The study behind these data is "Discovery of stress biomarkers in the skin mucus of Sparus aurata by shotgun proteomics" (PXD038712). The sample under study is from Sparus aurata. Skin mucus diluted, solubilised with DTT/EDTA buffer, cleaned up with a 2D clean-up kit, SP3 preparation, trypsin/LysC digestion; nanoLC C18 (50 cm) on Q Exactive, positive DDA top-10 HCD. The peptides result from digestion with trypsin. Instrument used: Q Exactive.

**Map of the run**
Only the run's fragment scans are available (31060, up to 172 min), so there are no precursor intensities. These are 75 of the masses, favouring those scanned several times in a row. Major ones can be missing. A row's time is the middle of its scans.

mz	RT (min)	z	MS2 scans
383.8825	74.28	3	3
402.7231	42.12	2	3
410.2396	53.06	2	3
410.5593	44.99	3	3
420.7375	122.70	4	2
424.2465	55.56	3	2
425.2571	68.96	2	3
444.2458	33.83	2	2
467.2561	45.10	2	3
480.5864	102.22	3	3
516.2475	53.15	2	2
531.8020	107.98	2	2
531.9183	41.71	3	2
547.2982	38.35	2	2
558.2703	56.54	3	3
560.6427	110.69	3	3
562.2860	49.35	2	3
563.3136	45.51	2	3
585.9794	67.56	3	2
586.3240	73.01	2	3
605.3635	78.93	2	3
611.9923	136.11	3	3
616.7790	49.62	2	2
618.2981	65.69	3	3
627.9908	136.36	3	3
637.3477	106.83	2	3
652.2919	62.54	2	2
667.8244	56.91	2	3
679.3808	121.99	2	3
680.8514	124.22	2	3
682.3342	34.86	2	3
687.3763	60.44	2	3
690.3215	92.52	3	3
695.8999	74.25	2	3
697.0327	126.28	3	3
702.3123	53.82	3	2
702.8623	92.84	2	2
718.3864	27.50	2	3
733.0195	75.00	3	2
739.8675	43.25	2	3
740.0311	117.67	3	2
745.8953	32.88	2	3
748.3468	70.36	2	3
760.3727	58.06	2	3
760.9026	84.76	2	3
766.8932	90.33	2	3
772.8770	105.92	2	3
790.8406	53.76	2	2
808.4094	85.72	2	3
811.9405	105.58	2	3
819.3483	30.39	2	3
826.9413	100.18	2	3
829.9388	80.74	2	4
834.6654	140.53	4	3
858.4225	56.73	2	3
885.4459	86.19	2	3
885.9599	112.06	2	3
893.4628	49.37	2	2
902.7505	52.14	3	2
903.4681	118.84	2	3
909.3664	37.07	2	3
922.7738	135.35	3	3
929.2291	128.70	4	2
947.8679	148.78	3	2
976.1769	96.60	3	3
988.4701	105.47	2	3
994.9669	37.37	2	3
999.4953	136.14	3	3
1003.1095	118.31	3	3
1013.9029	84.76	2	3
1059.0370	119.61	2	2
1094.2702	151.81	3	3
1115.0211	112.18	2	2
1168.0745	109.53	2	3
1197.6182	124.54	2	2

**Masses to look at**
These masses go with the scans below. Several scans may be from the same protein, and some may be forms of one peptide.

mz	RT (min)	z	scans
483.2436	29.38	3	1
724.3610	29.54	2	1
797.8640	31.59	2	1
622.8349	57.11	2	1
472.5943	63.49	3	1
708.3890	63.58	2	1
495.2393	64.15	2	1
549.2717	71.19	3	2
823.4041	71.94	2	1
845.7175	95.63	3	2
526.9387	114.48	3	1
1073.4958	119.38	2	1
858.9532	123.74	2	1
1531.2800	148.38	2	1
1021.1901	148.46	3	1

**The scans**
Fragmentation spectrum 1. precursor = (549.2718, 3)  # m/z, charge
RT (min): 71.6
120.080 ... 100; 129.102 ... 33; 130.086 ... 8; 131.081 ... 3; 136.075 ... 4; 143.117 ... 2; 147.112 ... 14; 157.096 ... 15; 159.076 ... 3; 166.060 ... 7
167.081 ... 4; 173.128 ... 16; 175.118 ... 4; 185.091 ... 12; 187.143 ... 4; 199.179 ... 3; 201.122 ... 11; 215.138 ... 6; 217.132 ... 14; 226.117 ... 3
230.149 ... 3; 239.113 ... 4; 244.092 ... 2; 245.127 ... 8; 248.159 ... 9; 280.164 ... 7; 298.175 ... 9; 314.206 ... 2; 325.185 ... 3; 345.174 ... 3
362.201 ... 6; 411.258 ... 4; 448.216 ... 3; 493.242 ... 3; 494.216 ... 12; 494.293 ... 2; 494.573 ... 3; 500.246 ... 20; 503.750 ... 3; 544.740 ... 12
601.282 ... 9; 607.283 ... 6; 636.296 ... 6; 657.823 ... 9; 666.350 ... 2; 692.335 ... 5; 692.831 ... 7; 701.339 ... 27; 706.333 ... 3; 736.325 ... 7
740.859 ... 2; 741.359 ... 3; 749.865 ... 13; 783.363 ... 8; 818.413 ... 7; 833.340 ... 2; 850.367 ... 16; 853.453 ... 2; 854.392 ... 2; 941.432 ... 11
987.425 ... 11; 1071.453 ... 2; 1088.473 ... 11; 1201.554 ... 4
Peak identities:
120.08: Imm-F
129.10: y1-H2O
130.09: y1-NH3
147.11: y1
157.10: PS-CO internal
167.08: PS-H2O internal
173.13: SL-CO internal
185.09: PS internal
187.14: LT-CO internal
201.12: SL internal
215.14: LT internal
217.13: a2
230.15: y2-H2O
239.11: TH internal
244.09: NE internal
245.13: b2
248.16: y2
280.16: PSL-H2O internal
298.18: PSL internal
314.21: SLL internal
345.17: y3-NH3
362.20: y3
411.26: PSLL internal
493.24: y4
494.22: y8(2+)
500.25: y13(3+)
544.74: y9(2+)
601.28: y10(2+)
607.28: y5
657.82: y11(2+)
692.34: y12-H2O(2+)
692.83: y12-NH3(2+)
701.34: y12(2+)
736.33: y6
740.86: y13-H2O(2+)
741.36: y13-NH3(2+)
749.87: y13(2+)
833.34: y7-NH3
850.37: y7
987.43: y8
1071.45: y9-NH3
1088.47: y9
1201.55: y10
Plausible peptides:
- FPSLLTHNENMNTK [confident]
Source protein: Ribosomal protein (RPL10A, A0A671YH18)

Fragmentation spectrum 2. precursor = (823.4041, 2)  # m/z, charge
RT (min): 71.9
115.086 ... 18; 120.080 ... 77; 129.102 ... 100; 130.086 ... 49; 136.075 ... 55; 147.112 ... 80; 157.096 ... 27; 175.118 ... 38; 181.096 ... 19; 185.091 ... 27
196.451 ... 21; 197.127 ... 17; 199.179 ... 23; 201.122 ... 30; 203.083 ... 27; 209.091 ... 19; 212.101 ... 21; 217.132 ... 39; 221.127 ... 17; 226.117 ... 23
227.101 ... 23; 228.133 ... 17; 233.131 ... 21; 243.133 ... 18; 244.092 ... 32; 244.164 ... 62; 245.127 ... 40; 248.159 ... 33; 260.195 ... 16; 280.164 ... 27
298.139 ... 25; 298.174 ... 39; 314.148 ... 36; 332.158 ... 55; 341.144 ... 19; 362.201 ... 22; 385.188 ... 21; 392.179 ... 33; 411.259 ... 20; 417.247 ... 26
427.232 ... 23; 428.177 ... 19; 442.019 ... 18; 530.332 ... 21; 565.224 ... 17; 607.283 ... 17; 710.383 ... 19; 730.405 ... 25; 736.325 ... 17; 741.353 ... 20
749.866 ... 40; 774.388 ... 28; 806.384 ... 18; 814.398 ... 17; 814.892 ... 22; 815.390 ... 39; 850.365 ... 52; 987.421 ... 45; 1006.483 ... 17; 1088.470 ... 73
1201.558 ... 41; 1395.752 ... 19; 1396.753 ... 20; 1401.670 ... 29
The same neutral mass as scan 1, at another charge and at about the same time. The peaks in common include that scan's y3, y5, y6, y7, y8, y9, y10 and y13(2+).
Peak identities:
120.08: Imm-F
129.10: y1-H2O
130.09: y1-NH3
147.11: y1
157.10: PS-CO internal
185.09: PS internal
201.12: SL internal
217.13: a2
244.09: NE internal
245.13: b2
248.16: y2
280.16: PSL-H2O internal
298.17: PSL internal
314.15: b3-H2O
332.16: b3
362.20: y3
411.26: PSLL internal
427.23: b4-H2O
607.28: y5
736.33: y6
749.87: y13(2+)
814.40: p-H2O(2+)
814.89: p-NH3(2+)
815.39: p-NH3(2+) 13C
850.37: y7
987.42: y8
1088.47: y9
1201.56: y10
1401.67: y12
Plausible peptides:
- FPSLLTHNENMNTK [confident]
Source protein: Ribosomal protein (RPL10A, A0A671YH18)

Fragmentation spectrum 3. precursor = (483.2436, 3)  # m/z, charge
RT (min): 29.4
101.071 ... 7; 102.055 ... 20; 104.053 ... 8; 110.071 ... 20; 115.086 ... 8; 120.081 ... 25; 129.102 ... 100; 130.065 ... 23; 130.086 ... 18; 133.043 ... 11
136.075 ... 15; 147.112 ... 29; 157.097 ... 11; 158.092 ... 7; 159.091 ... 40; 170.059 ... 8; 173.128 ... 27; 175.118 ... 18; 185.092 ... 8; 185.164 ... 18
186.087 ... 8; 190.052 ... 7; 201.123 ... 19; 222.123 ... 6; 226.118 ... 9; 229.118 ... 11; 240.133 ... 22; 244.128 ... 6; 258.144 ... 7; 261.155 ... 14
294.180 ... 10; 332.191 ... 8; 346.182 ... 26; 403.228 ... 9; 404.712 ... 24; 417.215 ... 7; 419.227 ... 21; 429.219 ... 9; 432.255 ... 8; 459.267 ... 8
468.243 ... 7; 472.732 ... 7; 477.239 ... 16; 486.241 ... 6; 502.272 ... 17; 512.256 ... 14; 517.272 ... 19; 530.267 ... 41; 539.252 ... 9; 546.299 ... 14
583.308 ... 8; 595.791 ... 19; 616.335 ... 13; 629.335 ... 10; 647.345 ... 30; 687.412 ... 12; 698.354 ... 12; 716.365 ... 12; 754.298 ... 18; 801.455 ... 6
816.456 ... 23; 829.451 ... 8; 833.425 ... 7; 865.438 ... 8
Peak identities:
102.06: a1
129.10: y1-H2O
130.09: y1-NH3
147.11: y1
159.09: Imm-W
240.13: b2-H2O
258.14: b2
417.22: y6(2+)
432.26: y3
468.24: b4-H2O
472.73: y7-H2O(2+)
477.24: p-H2O(3+)
539.25: y8(2+)
546.30: y4
595.79: y9(2+)
629.34: y5-H2O
647.35: y5
833.43: y6
Plausible peptides:
- EKLDEWTNREK [confident]
Source protein: Leukocyte elastase inhibitor (SERPINB1, A0A671VW89)

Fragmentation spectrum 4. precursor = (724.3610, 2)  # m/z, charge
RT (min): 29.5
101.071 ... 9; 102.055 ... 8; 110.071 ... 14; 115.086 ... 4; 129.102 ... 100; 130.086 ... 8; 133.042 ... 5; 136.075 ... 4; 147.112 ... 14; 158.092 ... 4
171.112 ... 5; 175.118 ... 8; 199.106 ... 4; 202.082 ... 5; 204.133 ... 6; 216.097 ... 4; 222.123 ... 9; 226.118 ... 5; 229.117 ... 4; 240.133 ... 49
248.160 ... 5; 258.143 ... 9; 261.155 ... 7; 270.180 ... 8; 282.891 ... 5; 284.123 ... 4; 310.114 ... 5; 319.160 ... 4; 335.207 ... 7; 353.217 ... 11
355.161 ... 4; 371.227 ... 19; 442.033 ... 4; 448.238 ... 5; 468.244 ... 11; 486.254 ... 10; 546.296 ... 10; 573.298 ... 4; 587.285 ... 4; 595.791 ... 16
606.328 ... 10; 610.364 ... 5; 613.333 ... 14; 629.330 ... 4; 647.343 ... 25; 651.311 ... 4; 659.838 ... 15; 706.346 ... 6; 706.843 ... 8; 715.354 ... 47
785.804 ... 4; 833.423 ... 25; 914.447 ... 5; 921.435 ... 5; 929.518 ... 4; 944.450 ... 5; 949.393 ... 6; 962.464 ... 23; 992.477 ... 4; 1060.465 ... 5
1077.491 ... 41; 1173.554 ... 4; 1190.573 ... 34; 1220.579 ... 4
Same neutral mass as scan 3, in a different charge state and at about the same time. Recurring here: that scan's b2, y1, y4, y5, y6 and y9(2+).
Peak identities:
102.06: a1
129.10: y1-H2O
130.09: y1-NH3
147.11: y1
216.10: TN internal
229.12: LD internal
240.13: b2-H2O
258.14: b2
353.22: b3-H2O
371.23: b3
468.24: b4-H2O
486.25: b4
546.30: y4
595.79: y9(2+)
629.33: y5-H2O
647.34: y5
651.31: b10(2+)
659.84: y10(2+)
715.35: p-H2O(2+)
833.42: y6
944.45: y7-H2O
962.46: y7
1060.47: y8-NH3
1077.49: y8
1173.55: y9-NH3
1190.57: y9
Plausible peptides:
- EKLDEWTNREK [confident]
Source protein: Leukocyte elastase inhibitor (SERPINB1, A0A671VW89)

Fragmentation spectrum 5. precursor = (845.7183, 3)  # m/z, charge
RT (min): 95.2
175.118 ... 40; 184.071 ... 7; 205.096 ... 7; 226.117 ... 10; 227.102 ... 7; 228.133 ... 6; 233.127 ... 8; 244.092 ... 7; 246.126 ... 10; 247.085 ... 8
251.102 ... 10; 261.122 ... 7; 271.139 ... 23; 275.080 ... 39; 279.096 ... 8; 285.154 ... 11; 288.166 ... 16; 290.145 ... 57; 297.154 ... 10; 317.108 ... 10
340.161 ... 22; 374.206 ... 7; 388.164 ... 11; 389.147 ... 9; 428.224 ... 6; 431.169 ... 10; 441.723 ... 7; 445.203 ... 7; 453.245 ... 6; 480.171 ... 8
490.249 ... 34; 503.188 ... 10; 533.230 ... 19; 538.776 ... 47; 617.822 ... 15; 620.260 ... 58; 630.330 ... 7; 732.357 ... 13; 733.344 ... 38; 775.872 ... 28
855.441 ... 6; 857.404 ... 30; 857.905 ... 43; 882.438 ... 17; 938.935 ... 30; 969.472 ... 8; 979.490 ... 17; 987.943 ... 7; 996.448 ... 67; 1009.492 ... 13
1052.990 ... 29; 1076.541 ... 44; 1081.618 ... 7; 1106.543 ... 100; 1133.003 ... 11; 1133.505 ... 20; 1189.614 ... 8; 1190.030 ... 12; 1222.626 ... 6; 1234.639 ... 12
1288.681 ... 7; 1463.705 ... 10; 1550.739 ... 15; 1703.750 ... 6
Peak identities:
175.12: y1
233.13: PY-CO internal
244.09: GAD internal
247.09: NC(+57.02)-CO internal
251.10: YS internal
261.12: PY internal
271.14: b3
275.08: NC(+57.02) internal
279.10: DY internal
290.15: y2
317.11: SGGD internal
374.21: PYL internal
388.16: NC(+57.02)I internal
389.15: C(+57.02)ID internal
431.17: b4
503.19: NC(+57.02)ID internal
533.23: y5
617.82: y11(2+)
620.26: y6
732.36: y14(2+)
733.34: y7
775.87: y15(2+)
857.40: y16(2+)
857.91: y16(2+) 13C
938.94: y17(2+)
987.94: y18-NH3(2+)
996.45: y18(2+)
1009.49: y9
1052.99: y19(2+)
1106.54: y10
1133.00: y20(2+)
1133.51: y20(2+) 13C
1190.03: y21(2+)
1234.64: y11
1463.71: y14
1550.74: y15
Plausible peptides:
- GVNC(+57.02)IDYYSGGDKPYLISGADDR [confident]
Source protein: Coatomer subunit beta' (LOC115572341, A0A671W6E6)

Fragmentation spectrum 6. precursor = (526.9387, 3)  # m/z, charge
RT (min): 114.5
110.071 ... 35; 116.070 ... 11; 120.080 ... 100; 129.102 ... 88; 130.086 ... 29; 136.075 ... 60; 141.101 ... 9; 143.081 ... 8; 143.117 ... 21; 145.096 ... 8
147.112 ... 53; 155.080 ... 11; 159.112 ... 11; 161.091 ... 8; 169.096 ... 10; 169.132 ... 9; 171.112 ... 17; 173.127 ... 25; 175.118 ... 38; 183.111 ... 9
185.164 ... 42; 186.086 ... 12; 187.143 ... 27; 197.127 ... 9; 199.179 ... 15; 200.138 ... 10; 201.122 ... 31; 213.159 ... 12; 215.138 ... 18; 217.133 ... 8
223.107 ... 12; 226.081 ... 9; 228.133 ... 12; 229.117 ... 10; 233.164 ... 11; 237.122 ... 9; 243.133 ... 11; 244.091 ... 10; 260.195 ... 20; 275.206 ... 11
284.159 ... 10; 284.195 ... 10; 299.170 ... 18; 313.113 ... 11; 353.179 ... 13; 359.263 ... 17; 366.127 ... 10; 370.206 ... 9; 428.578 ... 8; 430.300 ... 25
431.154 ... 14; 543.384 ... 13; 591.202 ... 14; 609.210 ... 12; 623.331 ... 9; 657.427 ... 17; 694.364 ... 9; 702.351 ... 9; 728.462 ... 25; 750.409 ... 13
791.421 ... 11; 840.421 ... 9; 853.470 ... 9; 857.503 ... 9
Peak identities:
129.10: y1-H2O
130.09: y1-NH3
136.08: Imm-Y
147.11: y1
226.08: b2-H2O
244.09: b2
260.20: y2
284.20: LAV internal
299.17: ANL internal
313.11: b3-H2O
359.26: y3
366.13: SYD internal
370.21: ANLA internal
430.30: y4
543.38: y5
591.20: b5-H2O
609.21: b5
657.43: y6
728.46: y7
857.50: y8
Plausible peptides:
- ENSYDLEANLAVLK [confident]
Source protein: Eukaryotic translation initiation factor 3 subunit K (EIF3K, A0A671WES7)

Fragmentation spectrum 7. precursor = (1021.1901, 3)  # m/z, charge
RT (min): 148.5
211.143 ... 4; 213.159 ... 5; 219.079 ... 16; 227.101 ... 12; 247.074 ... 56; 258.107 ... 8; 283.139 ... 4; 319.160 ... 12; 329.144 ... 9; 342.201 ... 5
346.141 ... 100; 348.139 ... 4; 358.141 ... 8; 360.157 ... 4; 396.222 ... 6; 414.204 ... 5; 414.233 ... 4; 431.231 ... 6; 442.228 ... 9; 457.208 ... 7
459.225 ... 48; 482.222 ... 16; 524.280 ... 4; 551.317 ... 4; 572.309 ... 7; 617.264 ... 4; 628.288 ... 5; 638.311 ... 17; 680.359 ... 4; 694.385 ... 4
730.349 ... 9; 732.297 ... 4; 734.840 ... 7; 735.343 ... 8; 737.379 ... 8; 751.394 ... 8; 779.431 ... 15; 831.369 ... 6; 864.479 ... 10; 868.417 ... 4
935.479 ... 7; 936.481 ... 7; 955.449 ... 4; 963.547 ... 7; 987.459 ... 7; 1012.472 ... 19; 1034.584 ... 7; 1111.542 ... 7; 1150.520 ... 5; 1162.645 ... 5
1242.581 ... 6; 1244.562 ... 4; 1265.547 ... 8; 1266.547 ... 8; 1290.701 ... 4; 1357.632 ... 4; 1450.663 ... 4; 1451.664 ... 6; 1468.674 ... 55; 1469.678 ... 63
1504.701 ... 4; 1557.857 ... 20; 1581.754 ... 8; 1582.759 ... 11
Peak identities:
258.11: b3
329.14: b4
414.23: a5
442.23: b5
551.32: y4
628.29: b7
680.36: y5
751.39: y6
779.43: y14(2+)
864.48: y7
963.55: y8
1034.58: y9
1162.65: y10
1290.70: y11
1357.63: b14
1504.70: b15
1557.86: y14
Plausible peptides:
- AADALADPGQYGNLFPGLQQAVLAEQYLK [confident]
Source protein: Coatomer subunit beta' (LOC115572341, A0A671W6E6)

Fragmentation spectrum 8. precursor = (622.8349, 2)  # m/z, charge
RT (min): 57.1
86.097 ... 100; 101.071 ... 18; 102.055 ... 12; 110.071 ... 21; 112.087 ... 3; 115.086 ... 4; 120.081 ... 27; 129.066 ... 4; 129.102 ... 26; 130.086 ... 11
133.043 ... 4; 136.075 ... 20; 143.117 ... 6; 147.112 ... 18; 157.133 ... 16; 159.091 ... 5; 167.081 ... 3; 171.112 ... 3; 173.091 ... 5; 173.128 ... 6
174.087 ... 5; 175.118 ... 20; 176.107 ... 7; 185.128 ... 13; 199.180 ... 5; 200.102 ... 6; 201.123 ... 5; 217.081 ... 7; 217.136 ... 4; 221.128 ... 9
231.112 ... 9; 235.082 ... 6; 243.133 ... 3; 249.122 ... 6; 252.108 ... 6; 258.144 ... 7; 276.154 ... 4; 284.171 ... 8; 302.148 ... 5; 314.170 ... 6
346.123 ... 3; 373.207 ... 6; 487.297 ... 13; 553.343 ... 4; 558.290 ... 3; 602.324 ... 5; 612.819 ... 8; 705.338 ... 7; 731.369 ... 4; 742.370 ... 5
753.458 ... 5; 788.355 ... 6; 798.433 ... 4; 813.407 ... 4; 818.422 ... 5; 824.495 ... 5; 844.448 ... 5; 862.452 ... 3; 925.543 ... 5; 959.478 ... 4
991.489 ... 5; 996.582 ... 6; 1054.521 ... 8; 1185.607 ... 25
Peak identities:
86.10: Imm-L/I
102.06: Imm-E
129.10: y1-H2O
130.09: y1-NH3
147.11: y1
157.13: a2
185.13: b2
258.14: y2-H2O
276.15: y2
314.17: b3
373.21: y3
705.34: y7
818.42: y8
Plausible peptides:
- LAELLSSSAPEK [fairly confident]
Source protein: non-specific serine/threonine protein kinase (MAST2, A0A671W760)

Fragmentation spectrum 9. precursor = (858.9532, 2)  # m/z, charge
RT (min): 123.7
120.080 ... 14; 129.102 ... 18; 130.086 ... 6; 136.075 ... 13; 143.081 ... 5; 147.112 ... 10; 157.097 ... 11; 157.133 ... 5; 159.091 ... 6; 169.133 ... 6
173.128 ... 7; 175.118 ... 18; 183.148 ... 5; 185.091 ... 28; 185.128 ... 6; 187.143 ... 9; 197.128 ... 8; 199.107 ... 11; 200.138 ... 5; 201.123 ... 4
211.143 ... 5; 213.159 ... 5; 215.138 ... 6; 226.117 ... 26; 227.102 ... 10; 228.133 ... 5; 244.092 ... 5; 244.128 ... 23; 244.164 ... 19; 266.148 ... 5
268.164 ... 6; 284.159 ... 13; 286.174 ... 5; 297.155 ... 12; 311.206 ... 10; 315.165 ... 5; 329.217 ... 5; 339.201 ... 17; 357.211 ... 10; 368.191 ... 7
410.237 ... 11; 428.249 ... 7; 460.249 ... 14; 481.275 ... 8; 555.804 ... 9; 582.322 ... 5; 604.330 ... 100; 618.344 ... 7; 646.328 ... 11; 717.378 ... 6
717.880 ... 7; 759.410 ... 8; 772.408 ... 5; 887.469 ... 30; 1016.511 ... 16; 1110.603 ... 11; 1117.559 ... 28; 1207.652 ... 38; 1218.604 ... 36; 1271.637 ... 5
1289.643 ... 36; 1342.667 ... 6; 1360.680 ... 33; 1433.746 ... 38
Peak identities:
143.08: b2
157.13: IA-CO internal
159.09: Imm-W
175.12: y1
185.13: IA internal
187.14: TI-CO internal
197.13: TI-H2O internal
215.14: TI internal
226.12: b3-H2O
244.13: b3
268.16: ATI-H2O internal
286.17: ATI internal
329.22: a4
339.20: b4-H2O
357.21: b4
410.24: b5-H2O
428.25: b5
460.25: y4
481.28: b6-H2O
582.32: b7-H2O
646.33: y5
759.41: y6
887.47: y8
1016.51: y9
1117.56: y10
1218.60: y11
1271.64: y12-H2O
1289.64: y12
1342.67: y13-H2O
1360.68: y13
Plausible peptides:
- AATIAATTEGALWGLDR [confident]
Source protein: cAMP-dependent protein kinase type II-alpha regulatory subunit (PRKAR2A, A0A671YT49)

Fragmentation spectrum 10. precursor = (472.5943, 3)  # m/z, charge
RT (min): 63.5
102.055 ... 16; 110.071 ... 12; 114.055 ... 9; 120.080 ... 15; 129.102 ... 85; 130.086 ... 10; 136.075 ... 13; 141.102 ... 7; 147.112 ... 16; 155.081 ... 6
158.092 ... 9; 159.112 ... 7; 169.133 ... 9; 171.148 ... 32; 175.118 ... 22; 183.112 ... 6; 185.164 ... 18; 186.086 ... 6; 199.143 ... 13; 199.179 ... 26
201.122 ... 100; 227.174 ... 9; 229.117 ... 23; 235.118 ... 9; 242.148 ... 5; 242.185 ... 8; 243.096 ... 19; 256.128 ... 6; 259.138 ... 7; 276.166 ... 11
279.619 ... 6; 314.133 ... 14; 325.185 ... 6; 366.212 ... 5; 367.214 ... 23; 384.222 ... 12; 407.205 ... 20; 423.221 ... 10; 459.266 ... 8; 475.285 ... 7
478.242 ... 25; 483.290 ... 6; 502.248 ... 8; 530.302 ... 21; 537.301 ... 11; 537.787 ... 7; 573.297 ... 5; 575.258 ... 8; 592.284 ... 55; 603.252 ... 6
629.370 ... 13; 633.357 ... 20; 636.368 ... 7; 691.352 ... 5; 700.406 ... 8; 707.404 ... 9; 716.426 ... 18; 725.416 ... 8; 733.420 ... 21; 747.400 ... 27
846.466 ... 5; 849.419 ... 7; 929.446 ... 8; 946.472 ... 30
Peak identities:
158.09: y1-NH3
175.12: y1
201.12: a2
229.12: b2
256.13: PGT internal
259.14: y2-NH3
276.17: y2
384.22: KPGT internal
407.21: y3
478.24: y4
537.79: y10(2+)
575.26: y5-NH3
592.28: y5
691.35: y6
707.40: b7-H2O
725.42: b7
849.42: y8
929.45: y9-NH3
946.47: y9
Plausible peptides:
- DLLKPGTVNAMTR [confident]
Source protein: Leukocyte elastase inhibitor (SERPINB1, A0A671VW89)
Looks chimeric with: VVNPLFEK [z=2] - y1 147.11, b2 199.14, y3 423.22, y5 633.36, y6 747.40, y7 846.47

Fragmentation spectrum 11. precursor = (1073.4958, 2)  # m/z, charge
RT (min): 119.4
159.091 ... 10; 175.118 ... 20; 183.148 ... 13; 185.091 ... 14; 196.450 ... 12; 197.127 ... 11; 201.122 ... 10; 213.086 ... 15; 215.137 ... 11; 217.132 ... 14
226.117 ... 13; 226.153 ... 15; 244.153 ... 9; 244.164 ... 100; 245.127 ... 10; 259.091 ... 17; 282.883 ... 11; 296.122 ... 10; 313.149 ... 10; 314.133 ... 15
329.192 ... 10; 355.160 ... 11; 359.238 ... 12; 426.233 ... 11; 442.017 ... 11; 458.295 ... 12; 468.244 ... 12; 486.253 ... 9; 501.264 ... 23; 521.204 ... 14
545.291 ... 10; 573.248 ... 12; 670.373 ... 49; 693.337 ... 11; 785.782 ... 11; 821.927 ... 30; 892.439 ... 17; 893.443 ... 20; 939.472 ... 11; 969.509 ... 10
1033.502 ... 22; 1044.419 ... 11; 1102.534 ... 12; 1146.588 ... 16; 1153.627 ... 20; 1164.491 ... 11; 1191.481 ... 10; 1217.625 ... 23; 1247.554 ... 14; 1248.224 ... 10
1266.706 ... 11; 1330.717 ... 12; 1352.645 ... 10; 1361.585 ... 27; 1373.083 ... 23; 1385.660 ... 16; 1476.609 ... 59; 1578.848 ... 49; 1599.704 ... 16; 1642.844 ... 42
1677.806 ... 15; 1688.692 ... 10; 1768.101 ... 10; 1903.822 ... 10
Peak identities: none made
Plausible peptides: not identified

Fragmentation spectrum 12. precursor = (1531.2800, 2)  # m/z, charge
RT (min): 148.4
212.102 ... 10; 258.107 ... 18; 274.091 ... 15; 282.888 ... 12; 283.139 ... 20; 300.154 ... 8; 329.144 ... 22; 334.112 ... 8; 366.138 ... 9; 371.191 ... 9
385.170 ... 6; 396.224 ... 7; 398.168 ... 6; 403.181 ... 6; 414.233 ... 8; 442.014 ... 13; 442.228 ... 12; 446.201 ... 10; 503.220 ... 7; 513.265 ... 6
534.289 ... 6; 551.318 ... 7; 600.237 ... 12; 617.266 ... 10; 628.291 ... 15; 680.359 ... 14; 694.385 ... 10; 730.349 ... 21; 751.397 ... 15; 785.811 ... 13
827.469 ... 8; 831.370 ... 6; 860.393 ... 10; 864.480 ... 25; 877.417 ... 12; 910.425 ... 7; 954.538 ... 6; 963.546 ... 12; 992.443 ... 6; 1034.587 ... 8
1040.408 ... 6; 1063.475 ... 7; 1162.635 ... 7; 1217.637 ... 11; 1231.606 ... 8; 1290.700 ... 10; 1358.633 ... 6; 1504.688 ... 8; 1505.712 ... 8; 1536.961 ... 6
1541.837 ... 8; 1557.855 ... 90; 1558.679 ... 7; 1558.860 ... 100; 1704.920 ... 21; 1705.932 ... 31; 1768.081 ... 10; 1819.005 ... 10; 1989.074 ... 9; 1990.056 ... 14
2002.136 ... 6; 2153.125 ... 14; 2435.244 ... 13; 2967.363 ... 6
The same neutral mass as scan 7, at another charge and at about the same time. The peaks in common include scan 7's y5, y6, y7, y8, y9, y10, y11 and y14.
Peak identities:
258.11: b3
283.14: PGQ internal
300.15: DAL internal
329.14: b4
371.19: ADAL internal
396.22: PGLQ internal
398.17: DPGQ internal
414.23: a5
442.23: b5
446.20: PGQY internal
503.22: PGQYG internal
513.27: b6
534.29: y4-NH3
551.32: y4
617.27: PGQYGN internal
628.29: b7
680.36: y5
751.40: y6
864.48: y7
910.43: b10
963.55: y8
1034.59: y9
1162.64: y10
1217.64: y22(2+)
1290.70: y11
1504.69: b15
1557.86: y14
1558.86: y14 13C
1704.92: y15
1705.93: y15 13C
1989.07: y18
Plausible peptides:
- AADALADPGQYGNLFPGLQQAVLAEQYLK [confident]
Source protein: Coatomer subunit beta' (LOC115572341, A0A671W6E6)

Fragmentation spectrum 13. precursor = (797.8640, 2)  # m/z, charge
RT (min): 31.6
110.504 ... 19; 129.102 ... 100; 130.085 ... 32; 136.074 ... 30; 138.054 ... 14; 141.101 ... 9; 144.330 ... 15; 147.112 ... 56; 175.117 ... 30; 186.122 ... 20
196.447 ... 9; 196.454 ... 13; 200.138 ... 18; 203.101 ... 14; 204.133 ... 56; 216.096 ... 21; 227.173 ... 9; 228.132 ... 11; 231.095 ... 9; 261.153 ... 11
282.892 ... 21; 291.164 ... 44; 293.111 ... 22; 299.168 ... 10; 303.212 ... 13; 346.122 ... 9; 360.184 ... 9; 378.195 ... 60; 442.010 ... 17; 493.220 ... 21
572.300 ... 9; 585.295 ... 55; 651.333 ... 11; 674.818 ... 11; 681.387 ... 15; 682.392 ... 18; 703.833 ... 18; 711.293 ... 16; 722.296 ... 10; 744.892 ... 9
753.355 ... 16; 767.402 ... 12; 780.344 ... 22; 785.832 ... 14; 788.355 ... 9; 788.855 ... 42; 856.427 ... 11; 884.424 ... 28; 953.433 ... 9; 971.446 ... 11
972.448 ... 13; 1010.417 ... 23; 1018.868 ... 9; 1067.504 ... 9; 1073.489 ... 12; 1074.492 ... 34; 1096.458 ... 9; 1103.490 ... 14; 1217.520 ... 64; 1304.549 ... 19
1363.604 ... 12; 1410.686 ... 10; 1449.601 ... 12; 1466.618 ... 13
Peak identities:
129.10: y1-H2O
130.09: y1-NH3
147.11: y1
186.12: y2-H2O
204.13: y2
291.16: y3
360.18: y4-H2O
378.20: y4
493.22: y5
585.30: b5
711.29: y7
788.86: p-H2O(2+)
856.43: a8
884.42: b8
971.45: b9
972.45: b9 13C
1010.42: y10
1217.52: b11
1304.55: b12
Plausible peptides:
- LGREEPAMSMDSSGK [confident]
Source protein: Coatomer subunit beta' (LOC115572341, A0A671W6E6)

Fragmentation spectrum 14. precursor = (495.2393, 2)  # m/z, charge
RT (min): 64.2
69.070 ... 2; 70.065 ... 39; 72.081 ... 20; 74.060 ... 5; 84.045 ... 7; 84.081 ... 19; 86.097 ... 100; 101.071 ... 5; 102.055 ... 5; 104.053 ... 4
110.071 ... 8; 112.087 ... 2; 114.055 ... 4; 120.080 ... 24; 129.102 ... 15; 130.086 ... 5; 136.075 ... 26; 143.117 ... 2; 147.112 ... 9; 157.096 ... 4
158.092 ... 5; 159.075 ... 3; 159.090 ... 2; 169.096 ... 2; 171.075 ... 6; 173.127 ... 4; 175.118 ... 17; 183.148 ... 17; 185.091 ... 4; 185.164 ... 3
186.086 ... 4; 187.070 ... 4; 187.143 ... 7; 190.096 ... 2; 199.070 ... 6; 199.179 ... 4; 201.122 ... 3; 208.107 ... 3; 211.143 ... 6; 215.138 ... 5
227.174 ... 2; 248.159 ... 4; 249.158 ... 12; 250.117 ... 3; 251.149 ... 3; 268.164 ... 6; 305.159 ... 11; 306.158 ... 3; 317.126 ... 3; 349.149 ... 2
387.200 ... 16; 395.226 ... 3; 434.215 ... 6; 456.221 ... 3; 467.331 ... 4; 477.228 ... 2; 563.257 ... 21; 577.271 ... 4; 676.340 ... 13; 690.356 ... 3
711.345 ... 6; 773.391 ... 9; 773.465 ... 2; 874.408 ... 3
Peak identities:
70.07: Imm-P
84.05: Imm-E-H2O
86.10: Imm-L/I
101.07: Imm-Q
102.06: a1
104.05: Imm-M
112.09: Imm-R-NH3
157.10: SP-CO internal
158.09: y1-NH3
175.12: y1
183.15: PI-CO internal
185.09: SP internal
199.07: b2-H2O
211.14: PI internal
306.16: y2
387.20: y6(2+)
434.22: y3
563.26: y4
676.34: y5
773.39: y6
Plausible peptides:
- (+42.01)-SSPIEQMR [confident]
Source protein: Eukaryotic translation initiation factor 3 subunit K (EIF3K, A0A671WES7)

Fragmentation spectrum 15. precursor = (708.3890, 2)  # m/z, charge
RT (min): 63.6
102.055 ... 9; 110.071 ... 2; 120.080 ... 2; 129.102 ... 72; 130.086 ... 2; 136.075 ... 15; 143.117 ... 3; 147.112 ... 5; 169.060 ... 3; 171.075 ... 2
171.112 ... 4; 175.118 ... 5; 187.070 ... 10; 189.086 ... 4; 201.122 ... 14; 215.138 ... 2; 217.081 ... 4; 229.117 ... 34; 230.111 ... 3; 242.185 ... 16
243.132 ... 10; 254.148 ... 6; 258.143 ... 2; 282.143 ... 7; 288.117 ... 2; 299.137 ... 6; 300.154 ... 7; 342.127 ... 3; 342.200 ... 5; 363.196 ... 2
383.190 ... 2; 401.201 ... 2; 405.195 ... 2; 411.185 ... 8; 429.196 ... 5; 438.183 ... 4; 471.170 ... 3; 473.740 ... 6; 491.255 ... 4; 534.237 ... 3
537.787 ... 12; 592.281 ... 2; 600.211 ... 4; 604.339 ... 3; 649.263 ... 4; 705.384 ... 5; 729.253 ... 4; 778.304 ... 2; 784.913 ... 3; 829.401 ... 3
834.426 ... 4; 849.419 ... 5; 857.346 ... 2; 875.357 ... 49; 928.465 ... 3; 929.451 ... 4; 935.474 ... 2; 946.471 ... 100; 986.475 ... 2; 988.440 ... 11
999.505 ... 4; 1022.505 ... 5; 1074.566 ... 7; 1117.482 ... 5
The same neutral mass as scan 10, in a different charge state and at about the same time. Recurring here: scan 10's b2, y1, y5, y8, y9 and y10(2+).
Peak identities:
175.12: y1
201.12: a2
229.12: b2
258.14: GTV internal
342.20: b3
473.74: y9(2+)
537.79: y10(2+)
592.28: y5
849.42: y8
928.47: y9-H2O
929.45: y9-NH3
946.47: y9
1074.57: y10
Plausible peptides:
- DLLKPGTVNAMTR [confident]
Source protein: Leukocyte elastase inhibitor (SERPINB1, A0A671VW89)
Looks chimeric with: EGLELPEDEEEK [z=2] - y1 147.11, b2 187.07, b3 300.15, y3 405.20, b4 429.20, y4 534.24, y5 649.26, y6 778.30, y7 875.36, y8 988.44, y9 1117.48

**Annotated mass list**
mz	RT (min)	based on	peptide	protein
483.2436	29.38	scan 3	EKLDEWTNREK	SERPINB1
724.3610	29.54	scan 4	EKLDEWTNREK	SERPINB1
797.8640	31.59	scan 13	LGREEPAMSMDSSGK	Coatomer subunit beta' (A0A671W6E6)
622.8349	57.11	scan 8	LAELLSSSAPEK	MAST2
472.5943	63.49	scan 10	DLLKPGTVNAMTR	SERPINB1
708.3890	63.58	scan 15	DLLKPGTVNAMTR	SERPINB1
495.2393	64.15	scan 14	(+42.01)-SSPIEQMR	EIF3K
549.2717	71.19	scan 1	FPSLLTHNENMNTK	RPL10A
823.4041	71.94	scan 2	FPSLLTHNENMNTK	RPL10A
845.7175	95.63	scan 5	GVNC(+57.02)IDYYSGGDKPYLISGADDR	Coatomer subunit beta' (A0A671W6E6)
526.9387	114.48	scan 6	ENSYDLEANLAVLK	EIF3K
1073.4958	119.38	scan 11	unknown	-
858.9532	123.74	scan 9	AATIAATTEGALWGLDR	PRKAR2A
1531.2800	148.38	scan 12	AADALADPGQYGNLFPGLQQAVLAEQYLK	Coatomer subunit beta' (A0A671W6E6)
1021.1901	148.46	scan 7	AADALADPGQYGNLFPGLQQAVLAEQYLK	Coatomer subunit beta' (A0A671W6E6)

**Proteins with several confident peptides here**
- Scans 3, 4, 10 and 15: 2 peptides of Leukocyte elastase inhibitor (SERPINB1, A0A671VW89). These scans cover residues 203-215 and 310-320 of its 437 residues.
- Scans 5, 7, 12 and 13: 3 peptides of Coatomer subunit beta' (LOC115572341, A0A671W6E6). These scans cover residues 187-209, 299-313 and 784-812 of its 1227 residues.
- Scans 6 and 14: 2 peptides of Eukaryotic translation initiation factor 3 subunit K (EIF3K, A0A671WES7). These scans cover residues 2-9 and 40-53 of its 229 residues.